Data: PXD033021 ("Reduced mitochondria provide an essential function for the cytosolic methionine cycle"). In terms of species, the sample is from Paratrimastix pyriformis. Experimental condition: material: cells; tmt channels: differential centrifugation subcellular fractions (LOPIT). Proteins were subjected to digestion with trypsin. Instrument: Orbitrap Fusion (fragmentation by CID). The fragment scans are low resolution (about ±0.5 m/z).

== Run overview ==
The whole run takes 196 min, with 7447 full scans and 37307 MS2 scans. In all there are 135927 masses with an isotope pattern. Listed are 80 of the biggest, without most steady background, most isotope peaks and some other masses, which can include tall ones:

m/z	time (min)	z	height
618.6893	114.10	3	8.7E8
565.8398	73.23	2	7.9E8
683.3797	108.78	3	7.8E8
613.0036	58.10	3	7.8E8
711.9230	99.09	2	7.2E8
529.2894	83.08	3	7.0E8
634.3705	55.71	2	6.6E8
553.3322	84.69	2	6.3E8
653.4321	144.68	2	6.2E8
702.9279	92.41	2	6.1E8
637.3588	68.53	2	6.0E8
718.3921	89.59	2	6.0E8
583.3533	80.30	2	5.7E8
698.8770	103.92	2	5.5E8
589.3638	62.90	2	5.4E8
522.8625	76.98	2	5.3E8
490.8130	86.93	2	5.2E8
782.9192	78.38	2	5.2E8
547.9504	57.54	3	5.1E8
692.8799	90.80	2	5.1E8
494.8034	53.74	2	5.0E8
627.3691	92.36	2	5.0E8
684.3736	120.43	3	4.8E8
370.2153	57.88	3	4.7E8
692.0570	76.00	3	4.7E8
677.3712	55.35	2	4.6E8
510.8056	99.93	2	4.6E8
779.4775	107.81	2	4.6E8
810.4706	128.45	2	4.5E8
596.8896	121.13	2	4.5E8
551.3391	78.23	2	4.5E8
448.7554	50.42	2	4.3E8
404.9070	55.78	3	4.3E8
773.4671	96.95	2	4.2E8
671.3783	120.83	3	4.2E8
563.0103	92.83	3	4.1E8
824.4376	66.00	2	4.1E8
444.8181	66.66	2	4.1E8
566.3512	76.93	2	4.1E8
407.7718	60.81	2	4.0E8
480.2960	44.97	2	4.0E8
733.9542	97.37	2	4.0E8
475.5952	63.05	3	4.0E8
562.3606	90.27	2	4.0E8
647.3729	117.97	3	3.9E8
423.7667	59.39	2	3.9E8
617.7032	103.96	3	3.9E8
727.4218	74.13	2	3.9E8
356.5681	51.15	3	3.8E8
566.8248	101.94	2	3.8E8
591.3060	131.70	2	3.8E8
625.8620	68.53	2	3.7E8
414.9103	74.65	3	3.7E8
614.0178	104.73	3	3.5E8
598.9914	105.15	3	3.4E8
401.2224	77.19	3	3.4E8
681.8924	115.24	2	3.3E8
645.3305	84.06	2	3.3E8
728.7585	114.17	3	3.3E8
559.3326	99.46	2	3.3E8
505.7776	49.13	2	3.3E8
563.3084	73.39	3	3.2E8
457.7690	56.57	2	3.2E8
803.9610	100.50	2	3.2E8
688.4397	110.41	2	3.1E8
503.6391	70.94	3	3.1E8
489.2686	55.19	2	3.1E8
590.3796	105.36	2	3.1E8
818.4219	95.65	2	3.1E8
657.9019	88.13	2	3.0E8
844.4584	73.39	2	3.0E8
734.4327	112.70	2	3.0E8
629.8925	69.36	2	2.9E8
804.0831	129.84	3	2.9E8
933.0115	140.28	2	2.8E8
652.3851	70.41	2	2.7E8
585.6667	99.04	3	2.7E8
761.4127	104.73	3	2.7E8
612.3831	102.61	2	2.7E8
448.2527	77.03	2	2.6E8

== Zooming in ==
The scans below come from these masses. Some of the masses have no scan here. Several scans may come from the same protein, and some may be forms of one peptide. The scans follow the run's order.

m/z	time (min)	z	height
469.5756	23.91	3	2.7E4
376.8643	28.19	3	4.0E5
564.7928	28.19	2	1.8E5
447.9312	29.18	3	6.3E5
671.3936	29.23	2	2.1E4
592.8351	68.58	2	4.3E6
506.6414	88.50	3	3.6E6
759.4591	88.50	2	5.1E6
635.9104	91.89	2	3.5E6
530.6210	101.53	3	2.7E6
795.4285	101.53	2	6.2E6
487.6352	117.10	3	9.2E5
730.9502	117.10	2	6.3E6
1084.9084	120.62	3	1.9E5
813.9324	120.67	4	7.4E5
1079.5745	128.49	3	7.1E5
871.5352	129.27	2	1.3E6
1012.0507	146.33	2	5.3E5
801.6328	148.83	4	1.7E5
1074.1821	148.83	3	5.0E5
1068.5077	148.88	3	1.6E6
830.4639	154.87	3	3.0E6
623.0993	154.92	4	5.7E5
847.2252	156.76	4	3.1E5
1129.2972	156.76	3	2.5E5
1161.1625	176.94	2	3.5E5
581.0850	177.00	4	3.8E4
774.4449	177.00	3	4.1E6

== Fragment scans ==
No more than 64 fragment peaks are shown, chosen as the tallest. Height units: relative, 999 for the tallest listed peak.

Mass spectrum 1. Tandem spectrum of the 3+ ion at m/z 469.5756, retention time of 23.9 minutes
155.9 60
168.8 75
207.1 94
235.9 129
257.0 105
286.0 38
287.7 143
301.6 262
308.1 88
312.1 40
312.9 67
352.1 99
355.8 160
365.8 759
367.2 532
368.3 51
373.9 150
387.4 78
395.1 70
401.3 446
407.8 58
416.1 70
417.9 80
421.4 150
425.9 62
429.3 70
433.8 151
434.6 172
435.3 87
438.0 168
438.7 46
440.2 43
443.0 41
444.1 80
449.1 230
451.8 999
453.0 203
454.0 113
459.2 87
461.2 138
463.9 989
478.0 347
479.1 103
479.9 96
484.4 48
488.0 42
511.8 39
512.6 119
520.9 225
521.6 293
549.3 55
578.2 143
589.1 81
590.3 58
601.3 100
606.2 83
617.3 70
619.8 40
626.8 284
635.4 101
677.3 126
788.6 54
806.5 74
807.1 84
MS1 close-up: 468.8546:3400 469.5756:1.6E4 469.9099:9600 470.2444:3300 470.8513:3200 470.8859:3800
Peaks accounted for: {"155.9": "y1", "478.0": "y5", "606.2": "y6", "677.3": "y7", "806.5": "y8", "520.9": "y10^2", "367.2": "b1", "601.3": "b3", "365.8": "b4^2", "401.3": "b5^2", "549.3": "b8^2", "578.2": "b9^2", "626.8": "b10^2", "368.3": "b1 13C", "479.1": "y5 13C"}
Top candidate: (+229.16)-HPHEAQPAGPH - almost certain
Source protein: Methionine synthase (PAPYR_5128, A0ABQ8UIL1)

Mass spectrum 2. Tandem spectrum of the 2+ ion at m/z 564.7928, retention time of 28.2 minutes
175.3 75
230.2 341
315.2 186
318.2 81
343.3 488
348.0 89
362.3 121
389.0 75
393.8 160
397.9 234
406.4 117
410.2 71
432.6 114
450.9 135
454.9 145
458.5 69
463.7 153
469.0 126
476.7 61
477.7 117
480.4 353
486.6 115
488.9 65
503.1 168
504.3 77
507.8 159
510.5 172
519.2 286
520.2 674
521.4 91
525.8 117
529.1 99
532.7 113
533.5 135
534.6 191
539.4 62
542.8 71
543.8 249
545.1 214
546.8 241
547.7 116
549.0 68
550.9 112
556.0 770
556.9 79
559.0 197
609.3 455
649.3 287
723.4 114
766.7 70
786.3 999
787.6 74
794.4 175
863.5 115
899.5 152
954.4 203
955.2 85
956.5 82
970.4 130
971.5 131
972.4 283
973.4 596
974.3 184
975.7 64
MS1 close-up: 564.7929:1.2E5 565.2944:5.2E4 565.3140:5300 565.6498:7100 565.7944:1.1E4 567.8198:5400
Peaks accounted for: {"175.3": "y1", "520.2": "y4", "649.3": "y5", "786.3": "y6", "393.8": "y6^2", "343.3": "b1", "480.4": "b2", "609.3": "b3", "723.4": "b4", "794.4": "b5", "397.9": "b5^2", "954.4": "b6", "503.1": "y4-17", "315.2": "a1", "556.0": "parent-18^2", "521.4": "y4 13C"}
Top candidate: (+229.16)-LHENAC(+57.02)R - almost certain
Source protein: phenylalanine--tRNA ligase (PAPYR_881, A0ABQ8UT16)

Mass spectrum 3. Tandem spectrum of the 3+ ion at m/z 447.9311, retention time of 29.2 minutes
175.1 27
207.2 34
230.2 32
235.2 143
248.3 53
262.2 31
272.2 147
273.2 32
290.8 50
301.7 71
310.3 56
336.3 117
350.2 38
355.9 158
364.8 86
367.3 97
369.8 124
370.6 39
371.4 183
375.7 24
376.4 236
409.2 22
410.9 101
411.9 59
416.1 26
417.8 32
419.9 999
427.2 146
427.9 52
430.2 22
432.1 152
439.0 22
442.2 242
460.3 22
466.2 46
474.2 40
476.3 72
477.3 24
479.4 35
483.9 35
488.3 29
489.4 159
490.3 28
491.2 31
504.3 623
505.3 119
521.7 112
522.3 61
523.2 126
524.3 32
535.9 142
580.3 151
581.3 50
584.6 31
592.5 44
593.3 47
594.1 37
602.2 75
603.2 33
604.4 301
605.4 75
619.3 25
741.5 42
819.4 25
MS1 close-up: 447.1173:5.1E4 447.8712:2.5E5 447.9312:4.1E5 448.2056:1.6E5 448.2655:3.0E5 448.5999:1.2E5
Peaks accounted for: {"376.4": "y1", "489.4": "y2", "604.4": "y3", "741.5": "y4", "371.4": "y4^2", "419.9": "y5^2", "488.3": "y6^2", "367.3": "b1", "504.3": "b2", "369.8": "b4^2", "427.2": "b5^2", "410.9": "y5-18^2", "476.3": "a2", "442.2": "parent-18^3", "490.3": "y2 13C", "505.3": "b2 13C", "605.4": "y3 13C"}
Top candidate: (+229.16)-HHPHDLK(+229.16) - almost certain
Source protein: Methionine synthase (PAPYR_5128, A0ABQ8UIL1)

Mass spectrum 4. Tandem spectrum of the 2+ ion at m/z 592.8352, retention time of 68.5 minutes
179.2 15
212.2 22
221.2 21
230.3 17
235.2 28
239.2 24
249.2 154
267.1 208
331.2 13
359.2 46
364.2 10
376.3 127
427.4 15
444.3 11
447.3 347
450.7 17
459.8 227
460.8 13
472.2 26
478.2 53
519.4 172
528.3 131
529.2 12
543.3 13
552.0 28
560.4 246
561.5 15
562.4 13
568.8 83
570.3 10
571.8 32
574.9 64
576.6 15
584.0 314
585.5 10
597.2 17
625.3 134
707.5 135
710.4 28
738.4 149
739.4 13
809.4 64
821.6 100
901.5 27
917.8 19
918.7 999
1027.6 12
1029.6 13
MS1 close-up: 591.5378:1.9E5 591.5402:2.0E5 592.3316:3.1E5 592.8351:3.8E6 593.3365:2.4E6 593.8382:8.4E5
Peaks accounted for: {"376.3": "y1", "447.3": "y2", "560.4": "y3", "707.5": "y4", "821.6": "y5", "918.7": "y6", "459.8": "y6^2", "528.3": "y7^2", "267.1": "b2", "478.2": "b4", "625.3": "b5", "738.4": "b6", "809.4": "b7", "359.2": "y1-17", "901.5": "y6-17", "249.2": "b2-18", "239.2": "a2", "710.4": "a6", "584.0": "parent-18^2", "561.5": "y3 13C", "739.4": "b6 13C"}
Top candidate: (+42.01)-SHPNFIAK(+229.16) - almost certain
Source protein: Methionine synthase (PAPYR_5128, A0ABQ8UIL1)

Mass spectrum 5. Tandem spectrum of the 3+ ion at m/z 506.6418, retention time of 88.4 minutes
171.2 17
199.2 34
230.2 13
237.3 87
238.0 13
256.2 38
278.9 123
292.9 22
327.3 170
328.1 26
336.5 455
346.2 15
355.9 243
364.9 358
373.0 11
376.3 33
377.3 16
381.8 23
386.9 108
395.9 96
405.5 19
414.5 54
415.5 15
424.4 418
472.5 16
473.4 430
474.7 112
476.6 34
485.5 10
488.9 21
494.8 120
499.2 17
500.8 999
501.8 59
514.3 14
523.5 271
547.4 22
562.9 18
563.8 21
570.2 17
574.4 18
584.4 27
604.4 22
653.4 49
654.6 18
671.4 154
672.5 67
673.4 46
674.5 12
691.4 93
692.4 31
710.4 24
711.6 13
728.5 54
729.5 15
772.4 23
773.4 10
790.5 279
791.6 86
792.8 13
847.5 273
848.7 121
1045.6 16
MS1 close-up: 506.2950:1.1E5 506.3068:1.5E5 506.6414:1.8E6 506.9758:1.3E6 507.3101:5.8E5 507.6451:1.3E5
Peaks accounted for: {"376.3": "y1", "473.4": "y2", "237.3": "y2^2", "671.4": "y4", "336.5": "y4^2", "728.5": "y5", "364.9": "y5^2", "414.5": "y6^2", "547.4": "b3", "604.4": "b4", "691.4": "b5", "790.5": "b6", "395.9": "b6^2", "847.5": "b7", "424.4": "b7^2", "1045.6": "b9", "523.5": "b9^2", "653.4": "y4-18", "355.9": "y5-18^2", "386.9": "b6-18^2", "500.8": "parent-18^3", "654.6": "y4-18 13C", "672.5": "y4 13C", "692.4": "b5 13C", "729.5": "y5 13C", "791.6": "b6 13C", "848.7": "b7 13C"}
Top candidate: (+229.16)-FVAGSVGPTPK(+229.16) - almost certain
Source protein: Methionine synthase (PAPYR_5128, A0ABQ8UIL1)

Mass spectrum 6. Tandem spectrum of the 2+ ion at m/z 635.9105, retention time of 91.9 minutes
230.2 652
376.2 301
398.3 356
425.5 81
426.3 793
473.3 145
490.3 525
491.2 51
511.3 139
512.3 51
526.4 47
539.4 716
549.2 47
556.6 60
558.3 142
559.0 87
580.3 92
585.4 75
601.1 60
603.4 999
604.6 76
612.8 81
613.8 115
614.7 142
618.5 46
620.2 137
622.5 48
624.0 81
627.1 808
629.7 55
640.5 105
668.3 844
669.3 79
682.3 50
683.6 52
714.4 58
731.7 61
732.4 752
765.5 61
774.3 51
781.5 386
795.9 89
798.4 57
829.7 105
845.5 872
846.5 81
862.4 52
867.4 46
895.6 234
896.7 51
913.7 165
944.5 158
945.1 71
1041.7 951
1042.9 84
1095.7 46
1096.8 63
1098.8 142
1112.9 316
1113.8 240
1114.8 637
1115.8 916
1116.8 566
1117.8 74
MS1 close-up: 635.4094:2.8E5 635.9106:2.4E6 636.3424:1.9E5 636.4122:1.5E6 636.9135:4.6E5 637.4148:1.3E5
Peaks accounted for: {"376.2": "y1", "490.3": "y2", "603.4": "y3", "732.4": "y4", "845.5": "y5", "944.5": "y6", "426.3": "b2", "539.4": "b3", "668.3": "b4", "781.5": "b5", "895.6": "b6", "585.4": "y3-18", "714.4": "y4-18", "398.3": "a2", "511.3": "a3", "627.1": "parent-18^2", "491.2": "y2 13C", "604.6": "y3 13C", "669.3": "b4 13C", "846.5": "y5 13C", "896.7": "b6 13C"}
Top candidate: (+229.16)-PVIEINK(+229.16) - almost certain
Source protein: phenylalanine--tRNA ligase (PAPYR_881, A0ABQ8UT16)

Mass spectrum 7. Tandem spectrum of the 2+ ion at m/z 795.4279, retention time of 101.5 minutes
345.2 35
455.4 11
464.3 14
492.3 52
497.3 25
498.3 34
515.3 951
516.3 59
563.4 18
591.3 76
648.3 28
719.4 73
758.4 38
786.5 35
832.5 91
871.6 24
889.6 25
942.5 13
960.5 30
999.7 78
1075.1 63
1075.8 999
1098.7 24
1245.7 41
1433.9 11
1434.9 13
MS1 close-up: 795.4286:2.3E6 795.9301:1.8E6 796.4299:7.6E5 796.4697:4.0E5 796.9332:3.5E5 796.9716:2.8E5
Peaks accounted for: {"515.3": "y5", "758.4": "y8", "999.7": "y11", "1098.7": "y12", "1245.7": "y13", "345.2": "b1", "492.3": "b2", "591.3": "b3", "648.3": "b4", "719.4": "b5", "832.5": "b6", "889.6": "b7", "960.5": "b8", "1075.8": "b9", "497.3": "y5-18", "498.3": "y5-17", "464.3": "a2", "563.4": "a3", "786.5": "parent-18^2", "516.3": "y5 13C"}
Top candidate: (+229.16)-DFVGALGADPATAR - almost certain
Source protein: Methionine synthase (PAPYR_5128, A0ABQ8UIL1)

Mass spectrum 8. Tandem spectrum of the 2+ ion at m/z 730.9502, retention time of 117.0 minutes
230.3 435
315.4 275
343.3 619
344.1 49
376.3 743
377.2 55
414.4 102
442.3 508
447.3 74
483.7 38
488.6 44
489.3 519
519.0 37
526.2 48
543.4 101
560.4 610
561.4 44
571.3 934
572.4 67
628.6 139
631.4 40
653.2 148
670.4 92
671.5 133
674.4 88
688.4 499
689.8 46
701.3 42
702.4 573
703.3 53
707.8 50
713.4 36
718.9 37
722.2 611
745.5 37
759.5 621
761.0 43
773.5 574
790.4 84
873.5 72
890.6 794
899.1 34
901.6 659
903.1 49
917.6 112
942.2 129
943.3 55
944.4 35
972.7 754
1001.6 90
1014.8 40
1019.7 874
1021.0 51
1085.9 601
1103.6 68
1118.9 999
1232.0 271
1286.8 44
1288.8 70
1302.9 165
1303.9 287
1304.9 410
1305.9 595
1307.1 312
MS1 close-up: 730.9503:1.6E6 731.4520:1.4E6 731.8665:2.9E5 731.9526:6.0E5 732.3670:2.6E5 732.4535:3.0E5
Peaks accounted for: {"376.3": "y1", "489.3": "y2", "560.4": "y3", "688.4": "y4", "759.5": "y5", "890.6": "y6", "1019.7": "y7", "1118.9": "y8", "343.3": "b1", "442.3": "b2", "571.3": "b3", "702.4": "b4", "773.5": "b5", "901.6": "b6", "972.7": "b7", "1085.9": "b8", "670.4": "y4-18", "671.5": "y4-17", "1001.6": "y7-18", "315.4": "a1", "414.4": "a2", "674.4": "a4", "745.5": "a5", "543.4": "a3 or y3-17", "722.2": "parent-18^2", "377.2": "y1 13C", "561.4": "y3 13C", "572.4": "b3 13C", "703.3": "b4 13C"}
Top candidate: (+229.16)-LVEMAQALK(+229.16) - almost certain
Source protein: Methionine synthase (PAPYR_5128, A0ABQ8UIL1)

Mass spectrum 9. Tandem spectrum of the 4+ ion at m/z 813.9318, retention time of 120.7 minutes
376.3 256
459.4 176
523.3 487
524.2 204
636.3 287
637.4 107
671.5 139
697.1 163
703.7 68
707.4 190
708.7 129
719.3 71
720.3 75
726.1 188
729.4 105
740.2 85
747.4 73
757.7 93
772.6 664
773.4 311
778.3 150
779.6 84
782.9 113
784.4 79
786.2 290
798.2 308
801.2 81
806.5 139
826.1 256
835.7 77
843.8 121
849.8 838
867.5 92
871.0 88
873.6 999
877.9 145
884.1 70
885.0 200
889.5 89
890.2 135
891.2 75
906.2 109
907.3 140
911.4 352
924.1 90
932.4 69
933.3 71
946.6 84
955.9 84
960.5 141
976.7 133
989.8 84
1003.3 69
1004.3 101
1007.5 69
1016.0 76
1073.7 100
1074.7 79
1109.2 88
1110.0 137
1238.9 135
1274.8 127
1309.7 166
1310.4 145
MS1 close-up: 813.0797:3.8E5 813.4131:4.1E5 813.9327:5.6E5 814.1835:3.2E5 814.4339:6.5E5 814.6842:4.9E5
Peaks accounted for: {"376.3": "y1", "523.3": "y2", "636.3": "y3", "707.4": "y4", "907.3": "y6", "719.3": "b5", "806.5": "b6", "772.6": "b11^2", "885.0": "b13^2", "1016.0": "b15^2", "1073.7": "b16^2 or y15-18^2", "1109.2": "b17^2 or y16-18^2", "524.2": "y2 13C", "637.4": "y3 13C"}
Top candidate: (+229.16)-AFGITSPDAPK(+229.16)PQDFDAEEAALM(+15.99)K(+229.16) - almost certain
Source protein: Methionine synthase (PAPYR_5128, A0ABQ8UIL1)

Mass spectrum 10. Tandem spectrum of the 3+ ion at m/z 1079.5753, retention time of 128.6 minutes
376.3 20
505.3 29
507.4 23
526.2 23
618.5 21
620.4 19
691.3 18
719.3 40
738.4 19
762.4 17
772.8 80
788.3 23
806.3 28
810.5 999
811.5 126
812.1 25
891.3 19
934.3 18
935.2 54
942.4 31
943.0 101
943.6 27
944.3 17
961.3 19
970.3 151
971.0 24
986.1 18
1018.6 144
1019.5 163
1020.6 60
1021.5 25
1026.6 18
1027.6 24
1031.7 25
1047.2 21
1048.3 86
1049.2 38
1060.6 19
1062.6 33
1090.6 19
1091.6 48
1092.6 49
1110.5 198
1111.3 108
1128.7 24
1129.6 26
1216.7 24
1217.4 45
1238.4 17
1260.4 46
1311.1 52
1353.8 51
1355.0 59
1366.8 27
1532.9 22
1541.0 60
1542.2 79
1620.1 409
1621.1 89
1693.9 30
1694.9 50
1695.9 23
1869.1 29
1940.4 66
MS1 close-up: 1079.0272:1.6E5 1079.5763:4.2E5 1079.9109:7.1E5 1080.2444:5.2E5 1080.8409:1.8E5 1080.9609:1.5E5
Relative to scan 9, the neutral mass is about 15.99 Da lighter. Shared peaks include scan 9's b5, b6 and y1. Shifted by that mass: that scan's y2 to 507.4.
Peaks accounted for: {"376.3": "y1", "507.4": "y2", "1091.6": "y8", "1353.8": "y10", "1693.9": "y13", "1110.5": "y16^2", "1366.8": "y21^2", "505.3": "b3", "618.5": "b4", "719.3": "b5", "806.3": "b6", "1018.6": "b8", "943.0": "b14^2", "812.1": "b12-18^2", "772.8": "b11^2 or y17-18^3"}
Top candidate: (+229.16)-AFGITSPDAPK(+229.16)PQDFDAEEAALMK(+229.16) - almost certain
Source protein: Methionine synthase (PAPYR_5128, A0ABQ8UIL1)

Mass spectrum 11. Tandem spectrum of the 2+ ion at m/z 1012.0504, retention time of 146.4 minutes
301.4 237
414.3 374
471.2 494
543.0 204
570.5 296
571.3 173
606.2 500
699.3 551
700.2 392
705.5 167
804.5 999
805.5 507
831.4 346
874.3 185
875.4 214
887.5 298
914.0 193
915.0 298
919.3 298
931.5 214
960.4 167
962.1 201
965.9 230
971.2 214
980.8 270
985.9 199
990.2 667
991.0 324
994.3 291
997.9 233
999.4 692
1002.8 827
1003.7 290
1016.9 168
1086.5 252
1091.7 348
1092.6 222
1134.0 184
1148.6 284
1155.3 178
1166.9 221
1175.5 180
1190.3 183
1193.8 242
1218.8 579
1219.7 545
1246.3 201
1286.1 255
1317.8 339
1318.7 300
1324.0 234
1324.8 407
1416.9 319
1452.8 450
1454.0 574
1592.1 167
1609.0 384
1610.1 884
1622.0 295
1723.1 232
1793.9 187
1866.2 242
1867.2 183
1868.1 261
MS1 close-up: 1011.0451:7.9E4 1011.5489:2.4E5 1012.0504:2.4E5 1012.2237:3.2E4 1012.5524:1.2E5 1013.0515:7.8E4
Peaks accounted for: {"606.2": "y5", "705.5": "y6", "804.5": "y7", "919.3": "y8", "1091.7": "y10", "1452.8": "y13", "1609.0": "y15", "301.4": "b1", "414.3": "b2", "471.2": "b3", "570.5": "b4", "699.3": "b5", "931.5": "b7", "1218.8": "b10", "1317.8": "b11", "1416.9": "b12", "1002.8": "parent-18^2", "805.5": "y7 13C", "1092.6": "y10 13C", "1219.7": "b10 13C", "1318.7": "b11 13C"}
Top candidate: (+229.16)-AIGVEMTTADVVGFLNR selected as M+1 - almost certain
Source protein: phenylalanine--tRNA ligase (PAPYR_881, A0ABQ8UT16)

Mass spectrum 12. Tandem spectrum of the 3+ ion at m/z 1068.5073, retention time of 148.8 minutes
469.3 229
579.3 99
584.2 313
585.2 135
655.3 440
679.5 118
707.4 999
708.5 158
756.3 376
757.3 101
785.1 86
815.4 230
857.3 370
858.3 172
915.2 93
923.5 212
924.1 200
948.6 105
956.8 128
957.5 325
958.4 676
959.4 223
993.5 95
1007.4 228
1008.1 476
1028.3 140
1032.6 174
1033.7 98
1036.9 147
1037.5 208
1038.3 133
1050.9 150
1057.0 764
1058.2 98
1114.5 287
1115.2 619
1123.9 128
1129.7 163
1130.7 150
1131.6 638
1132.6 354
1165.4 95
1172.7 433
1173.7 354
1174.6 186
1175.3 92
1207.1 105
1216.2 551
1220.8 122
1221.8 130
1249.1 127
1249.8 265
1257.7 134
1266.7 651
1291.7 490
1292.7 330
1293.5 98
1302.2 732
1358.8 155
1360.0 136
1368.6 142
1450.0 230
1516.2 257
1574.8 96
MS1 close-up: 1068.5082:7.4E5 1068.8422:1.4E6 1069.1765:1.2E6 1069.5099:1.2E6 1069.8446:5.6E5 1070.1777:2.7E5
Peaks accounted for: {"469.3": "y3", "584.2": "y4", "655.3": "y5", "756.3": "y6", "857.3": "y7", "958.4": "y8", "1172.7": "y10", "1358.8": "y11", "1574.8": "y13", "957.5": "y16^2", "1036.9": "y17^2", "1249.1": "y21^2", "579.3": "b3", "707.4": "b4", "1032.6": "b7", "1131.6": "b8", "1291.7": "b9", "815.4": "b12^2", "923.5": "b14^2", "1123.9": "b17^2", "1368.6": "b22^2", "1450.0": "b23^2", "1007.4": "b15-18^2", "1058.2": "b16-18^2", "1114.5": "b8-17 or b17-18^2", "585.2": "y4 13C", "708.5": "b4 13C", "757.3": "y6 13C", "858.3": "y7 13C", "959.4": "y8 13C", "1033.7": "b7 13C", "1132.6": "b8 13C", "1173.7": "y10 13C", "1292.7": "b9 13C", "1360.0": "y11 13C"}
Top candidate: (+229.16)-YEGQPPMVC(+57.02)PQLDTWTLTTTADYMR - almost certain
Source protein: phenylalanine--tRNA ligase (PAPYR_881, A0ABQ8UT16)

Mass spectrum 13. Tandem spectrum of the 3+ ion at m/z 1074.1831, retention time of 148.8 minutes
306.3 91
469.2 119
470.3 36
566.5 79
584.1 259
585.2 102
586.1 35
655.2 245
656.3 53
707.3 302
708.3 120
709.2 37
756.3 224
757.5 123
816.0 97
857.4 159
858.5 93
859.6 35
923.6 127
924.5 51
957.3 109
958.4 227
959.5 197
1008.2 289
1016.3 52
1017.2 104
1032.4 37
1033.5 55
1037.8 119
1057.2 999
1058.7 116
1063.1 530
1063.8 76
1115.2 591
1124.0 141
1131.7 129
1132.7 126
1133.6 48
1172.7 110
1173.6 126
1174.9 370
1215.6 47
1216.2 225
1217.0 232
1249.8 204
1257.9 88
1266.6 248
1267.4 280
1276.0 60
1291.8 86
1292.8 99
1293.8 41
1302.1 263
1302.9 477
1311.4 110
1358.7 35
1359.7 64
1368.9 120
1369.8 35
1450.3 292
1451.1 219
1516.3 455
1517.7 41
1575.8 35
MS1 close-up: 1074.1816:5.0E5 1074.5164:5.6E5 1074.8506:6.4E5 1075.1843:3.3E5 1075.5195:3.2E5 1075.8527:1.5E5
Peaks accounted for: {"469.2": "y3", "584.1": "y4", "655.2": "y5", "756.3": "y6", "857.4": "y7", "958.4": "y8", "1358.7": "y11", "957.3": "y16^2", "707.3": "b4", "1131.7": "b17^2", "470.3": "y3 13C", "585.2": "y4 13C", "656.3": "y5 13C", "708.3": "b4 13C", "858.5": "y7 13C"}
Top candidate: (+229.16)-YEGQPPM(+15.99)VC(+57.02)PQLDTWTLTTTADYMR selected as M+1 - more likely than not
Source protein: phenylalanine--tRNA ligase (PAPYR_881, A0ABQ8UT16), if the peptide is right

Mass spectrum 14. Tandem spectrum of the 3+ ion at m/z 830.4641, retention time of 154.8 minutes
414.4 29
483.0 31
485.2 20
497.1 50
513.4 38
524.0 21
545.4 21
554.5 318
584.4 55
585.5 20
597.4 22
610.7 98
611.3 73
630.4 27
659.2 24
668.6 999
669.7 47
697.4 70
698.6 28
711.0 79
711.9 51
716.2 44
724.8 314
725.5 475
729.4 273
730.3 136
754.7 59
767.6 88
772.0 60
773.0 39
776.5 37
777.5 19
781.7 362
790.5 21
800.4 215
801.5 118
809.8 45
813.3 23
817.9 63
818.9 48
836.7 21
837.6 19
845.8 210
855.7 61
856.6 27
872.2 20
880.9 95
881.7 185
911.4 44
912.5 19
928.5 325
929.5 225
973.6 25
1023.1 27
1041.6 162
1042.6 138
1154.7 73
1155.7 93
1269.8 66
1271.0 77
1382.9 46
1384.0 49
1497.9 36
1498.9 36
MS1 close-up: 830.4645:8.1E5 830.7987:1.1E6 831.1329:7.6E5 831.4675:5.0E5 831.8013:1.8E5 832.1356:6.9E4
Peaks accounted for: {"485.2": "y3", "729.4": "y5", "800.4": "y6", "928.5": "y7", "1041.6": "y8", "1154.7": "y9", "1269.8": "y10", "1382.9": "y11", "1497.9": "y12", "817.9": "y13^2", "414.4": "b2", "513.4": "b3", "584.4": "b4", "697.4": "b5", "754.7": "b6", "855.7": "b7", "497.1": "b8^2", "554.5": "b9^2", "610.7": "b10^2", "668.6": "b11^2", "724.8": "b12^2", "781.7": "b13^2", "845.8": "b14^2", "880.9": "b15^2", "911.4": "y7-17", "585.5": "b4 13C", "730.3": "y5 13C", "801.5": "y6 13C", "856.6": "b7 13C", "912.5": "y7-17 13C", "1384.0": "y11 13C", "1498.9": "y12 13C"}
Top candidate: (+229.16)-ALVAIGTHDLDLIQAPFFYR - almost certain
Source protein: phenylalanine--tRNA ligase (PAPYR_881, A0ABQ8UT16)

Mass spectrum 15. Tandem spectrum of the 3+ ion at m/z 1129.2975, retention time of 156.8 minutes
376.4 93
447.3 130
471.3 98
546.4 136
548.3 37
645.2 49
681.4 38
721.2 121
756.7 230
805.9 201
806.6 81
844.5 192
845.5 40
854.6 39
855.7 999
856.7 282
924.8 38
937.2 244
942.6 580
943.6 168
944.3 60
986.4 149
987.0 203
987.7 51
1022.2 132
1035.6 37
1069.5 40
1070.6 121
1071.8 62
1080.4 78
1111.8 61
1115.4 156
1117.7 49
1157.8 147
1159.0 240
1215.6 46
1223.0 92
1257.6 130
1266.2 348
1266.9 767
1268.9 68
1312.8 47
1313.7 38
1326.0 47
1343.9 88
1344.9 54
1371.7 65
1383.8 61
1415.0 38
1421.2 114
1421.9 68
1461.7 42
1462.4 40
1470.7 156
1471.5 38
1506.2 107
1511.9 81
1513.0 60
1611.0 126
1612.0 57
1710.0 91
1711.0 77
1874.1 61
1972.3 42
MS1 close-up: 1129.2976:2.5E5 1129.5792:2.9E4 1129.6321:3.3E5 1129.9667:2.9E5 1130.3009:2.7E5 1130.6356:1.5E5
Peaks accounted for: {"376.4": "y1", "447.3": "y2", "546.4": "y3", "942.6": "y7", "1070.6": "y8", "1157.8": "y9", "1343.9": "y11", "1415.0": "y12", "471.3": "b2", "681.4": "b4", "844.5": "b5", "1069.5": "b8", "1312.8": "b11", "1383.8": "b12", "721.2": "b13^2", "1511.9": "b14", "1611.0": "b15", "805.9": "b15^2", "1710.0": "b16", "937.2": "b17^2", "1972.3": "b18", "986.4": "b18^2", "1022.2": "b19^2", "1115.4": "b21^2", "1223.0": "b23^2", "1266.2": "b24^2", "1421.2": "b27^2", "1470.7": "b28^2", "1506.2": "b29^2", "924.8": "y7-18", "855.7": "y6 or b16^2", "1159.0": "b22^2 or y22^2", "1257.6": "b24-18^2 or b24-17^2", "845.5": "b5 13C", "943.6": "y7 13C", "1071.8": "y8 13C", "1313.7": "b11 13C", "1344.9": "y11 13C", "1513.0": "b14 13C", "1612.0": "b15 13C", "1711.0": "b16 13C"}
Top candidate: (+229.16)-LQPLYGPADGAAGAVVYVADASQSPIVVAK(+229.16) - almost certain
Source protein: Methionine synthase (PAPYR_5128, A0ABQ8UIL1)

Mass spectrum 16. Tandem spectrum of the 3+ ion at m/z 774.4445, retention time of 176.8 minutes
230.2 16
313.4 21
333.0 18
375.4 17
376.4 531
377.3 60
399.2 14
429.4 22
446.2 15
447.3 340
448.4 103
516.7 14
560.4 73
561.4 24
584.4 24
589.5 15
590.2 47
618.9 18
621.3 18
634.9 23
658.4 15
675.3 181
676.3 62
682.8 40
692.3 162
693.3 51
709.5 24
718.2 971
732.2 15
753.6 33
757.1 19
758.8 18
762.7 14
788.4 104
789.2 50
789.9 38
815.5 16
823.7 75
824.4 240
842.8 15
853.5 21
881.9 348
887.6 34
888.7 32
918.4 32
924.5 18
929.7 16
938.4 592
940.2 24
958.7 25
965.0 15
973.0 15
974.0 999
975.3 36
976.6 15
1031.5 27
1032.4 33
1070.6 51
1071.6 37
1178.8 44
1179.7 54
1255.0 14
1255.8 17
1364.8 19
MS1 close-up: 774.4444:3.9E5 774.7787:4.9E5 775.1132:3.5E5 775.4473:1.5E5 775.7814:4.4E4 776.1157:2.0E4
Peaks accounted for: {"376.4": "y1", "447.3": "y2", "560.4": "y3", "675.3": "y4", "788.4": "y5", "887.6": "y6", "958.7": "y7", "692.3": "b4", "918.4": "b6", "1031.5": "b7", "1178.8": "b8", "718.2": "b11^2", "824.4": "b13^2", "881.9": "b14^2", "938.4": "b15^2", "974.0": "b16^2", "429.4": "y2-18", "377.3": "y1 13C", "448.4": "y2 13C", "561.4": "y3 13C", "676.3": "y4 13C", "693.3": "b4 13C"}
Top candidate: (+229.16)-YDLAPELFGQAVLDLAK(+229.16) - almost certain
Source protein: Methionine synthase (PAPYR_5128, A0ABQ8UIL1)

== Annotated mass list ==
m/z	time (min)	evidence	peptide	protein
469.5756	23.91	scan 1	(+229.16)-HPHEAQPAGPH	Methionine synthase (A0ABQ8UIL1)
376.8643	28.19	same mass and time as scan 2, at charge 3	(+229.16)-LHENAC(+57.02)R	phenylalanine--tRNA ligase (A0ABQ8UT16)
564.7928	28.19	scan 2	(+229.16)-LHENAC(+57.02)R	phenylalanine--tRNA ligase (A0ABQ8UT16)
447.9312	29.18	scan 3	(+229.16)-HHPHDLK(+229.16)	Methionine synthase (A0ABQ8UIL1)
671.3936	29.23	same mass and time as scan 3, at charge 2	(+229.16)-HHPHDLK(+229.16)	Methionine synthase (A0ABQ8UIL1)
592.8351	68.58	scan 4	(+42.01)-SHPNFIAK(+229.16)	Methionine synthase (A0ABQ8UIL1)
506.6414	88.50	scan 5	(+229.16)-FVAGSVGPTPK(+229.16)	Methionine synthase (A0ABQ8UIL1)
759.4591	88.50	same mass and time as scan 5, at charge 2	(+229.16)-FVAGSVGPTPK(+229.16)	Methionine synthase (A0ABQ8UIL1)
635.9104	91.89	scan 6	(+229.16)-PVIEINK(+229.16)	phenylalanine--tRNA ligase (A0ABQ8UT16)
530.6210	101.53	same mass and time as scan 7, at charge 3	(+229.16)-DFVGALGADPATAR	Methionine synthase (A0ABQ8UIL1)
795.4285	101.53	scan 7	(+229.16)-DFVGALGADPATAR	Methionine synthase (A0ABQ8UIL1)
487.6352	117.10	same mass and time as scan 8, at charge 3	(+229.16)-LVEMAQALK(+229.16)	Methionine synthase (A0ABQ8UIL1)
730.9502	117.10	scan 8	(+229.16)-LVEMAQALK(+229.16)	Methionine synthase (A0ABQ8UIL1)
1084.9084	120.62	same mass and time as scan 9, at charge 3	(+229.16)-AFGITSPDAPK(+229.16)PQDFDAEEAALM(+15.99)K(+229.16)	Methionine synthase (A0ABQ8UIL1)
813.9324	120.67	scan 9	(+229.16)-AFGITSPDAPK(+229.16)PQDFDAEEAALM(+15.99)K(+229.16)	Methionine synthase (A0ABQ8UIL1)
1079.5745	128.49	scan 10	(+229.16)-AFGITSPDAPK(+229.16)PQDFDAEEAALMK(+229.16)	Methionine synthase (A0ABQ8UIL1)
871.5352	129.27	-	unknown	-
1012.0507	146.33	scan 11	(+229.16)-AIGVEMTTADVVGFLNR selected as M+1	phenylalanine--tRNA ligase (A0ABQ8UT16)
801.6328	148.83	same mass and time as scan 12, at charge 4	(+229.16)-YEGQPPMVC(+57.02)PQLDTWTLTTTADYMR	phenylalanine--tRNA ligase (A0ABQ8UT16)
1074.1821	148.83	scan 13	(+229.16)-YEGQPPM(+15.99)VC(+57.02)PQLDTWTLTTTADYMR selected as M+1 (uncertain)	phenylalanine--tRNA ligase (A0ABQ8UT16), if the peptide is right
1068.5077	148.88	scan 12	(+229.16)-YEGQPPMVC(+57.02)PQLDTWTLTTTADYMR	phenylalanine--tRNA ligase (A0ABQ8UT16)
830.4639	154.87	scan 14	(+229.16)-ALVAIGTHDLDLIQAPFFYR	phenylalanine--tRNA ligase (A0ABQ8UT16)
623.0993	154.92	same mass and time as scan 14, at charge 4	(+229.16)-ALVAIGTHDLDLIQAPFFYR	phenylalanine--tRNA ligase (A0ABQ8UT16)
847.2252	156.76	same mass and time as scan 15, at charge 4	(+229.16)-LQPLYGPADGAAGAVVYVADASQSPIVVAK(+229.16)	Methionine synthase (A0ABQ8UIL1)
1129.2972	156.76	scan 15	(+229.16)-LQPLYGPADGAAGAVVYVADASQSPIVVAK(+229.16)	Methionine synthase (A0ABQ8UIL1)
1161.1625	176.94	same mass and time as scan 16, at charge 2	(+229.16)-YDLAPELFGQAVLDLAK(+229.16)	Methionine synthase (A0ABQ8UIL1)
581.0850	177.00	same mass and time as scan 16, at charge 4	(+229.16)-YDLAPELFGQAVLDLAK(+229.16)	Methionine synthase (A0ABQ8UIL1)
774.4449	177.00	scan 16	(+229.16)-YDLAPELFGQAVLDLAK(+229.16)	Methionine synthase (A0ABQ8UIL1)

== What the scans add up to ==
- Scans 1, 3, 4, 5, 7, 8, 9, 10, 15 and 16: 9 peptides of Methionine synthase (PAPYR_5128, A0ABQ8UIL1). These scans cover residues 2-9, 49-55, 131-141, 285-301, 365-375, 445-458, 643-651, 858-887 and 971-994 of its 1103 residues.
- Scans 2, 6, 11, 12 and 14: 5 peptides of phenylalanine--tRNA ligase (PAPYR_881, A0ABQ8UT16). These scans cover residues 2-8, 127-133, 136-155, 292-316 and 318-334 of its 610 residues. Scan 13 may belong here too.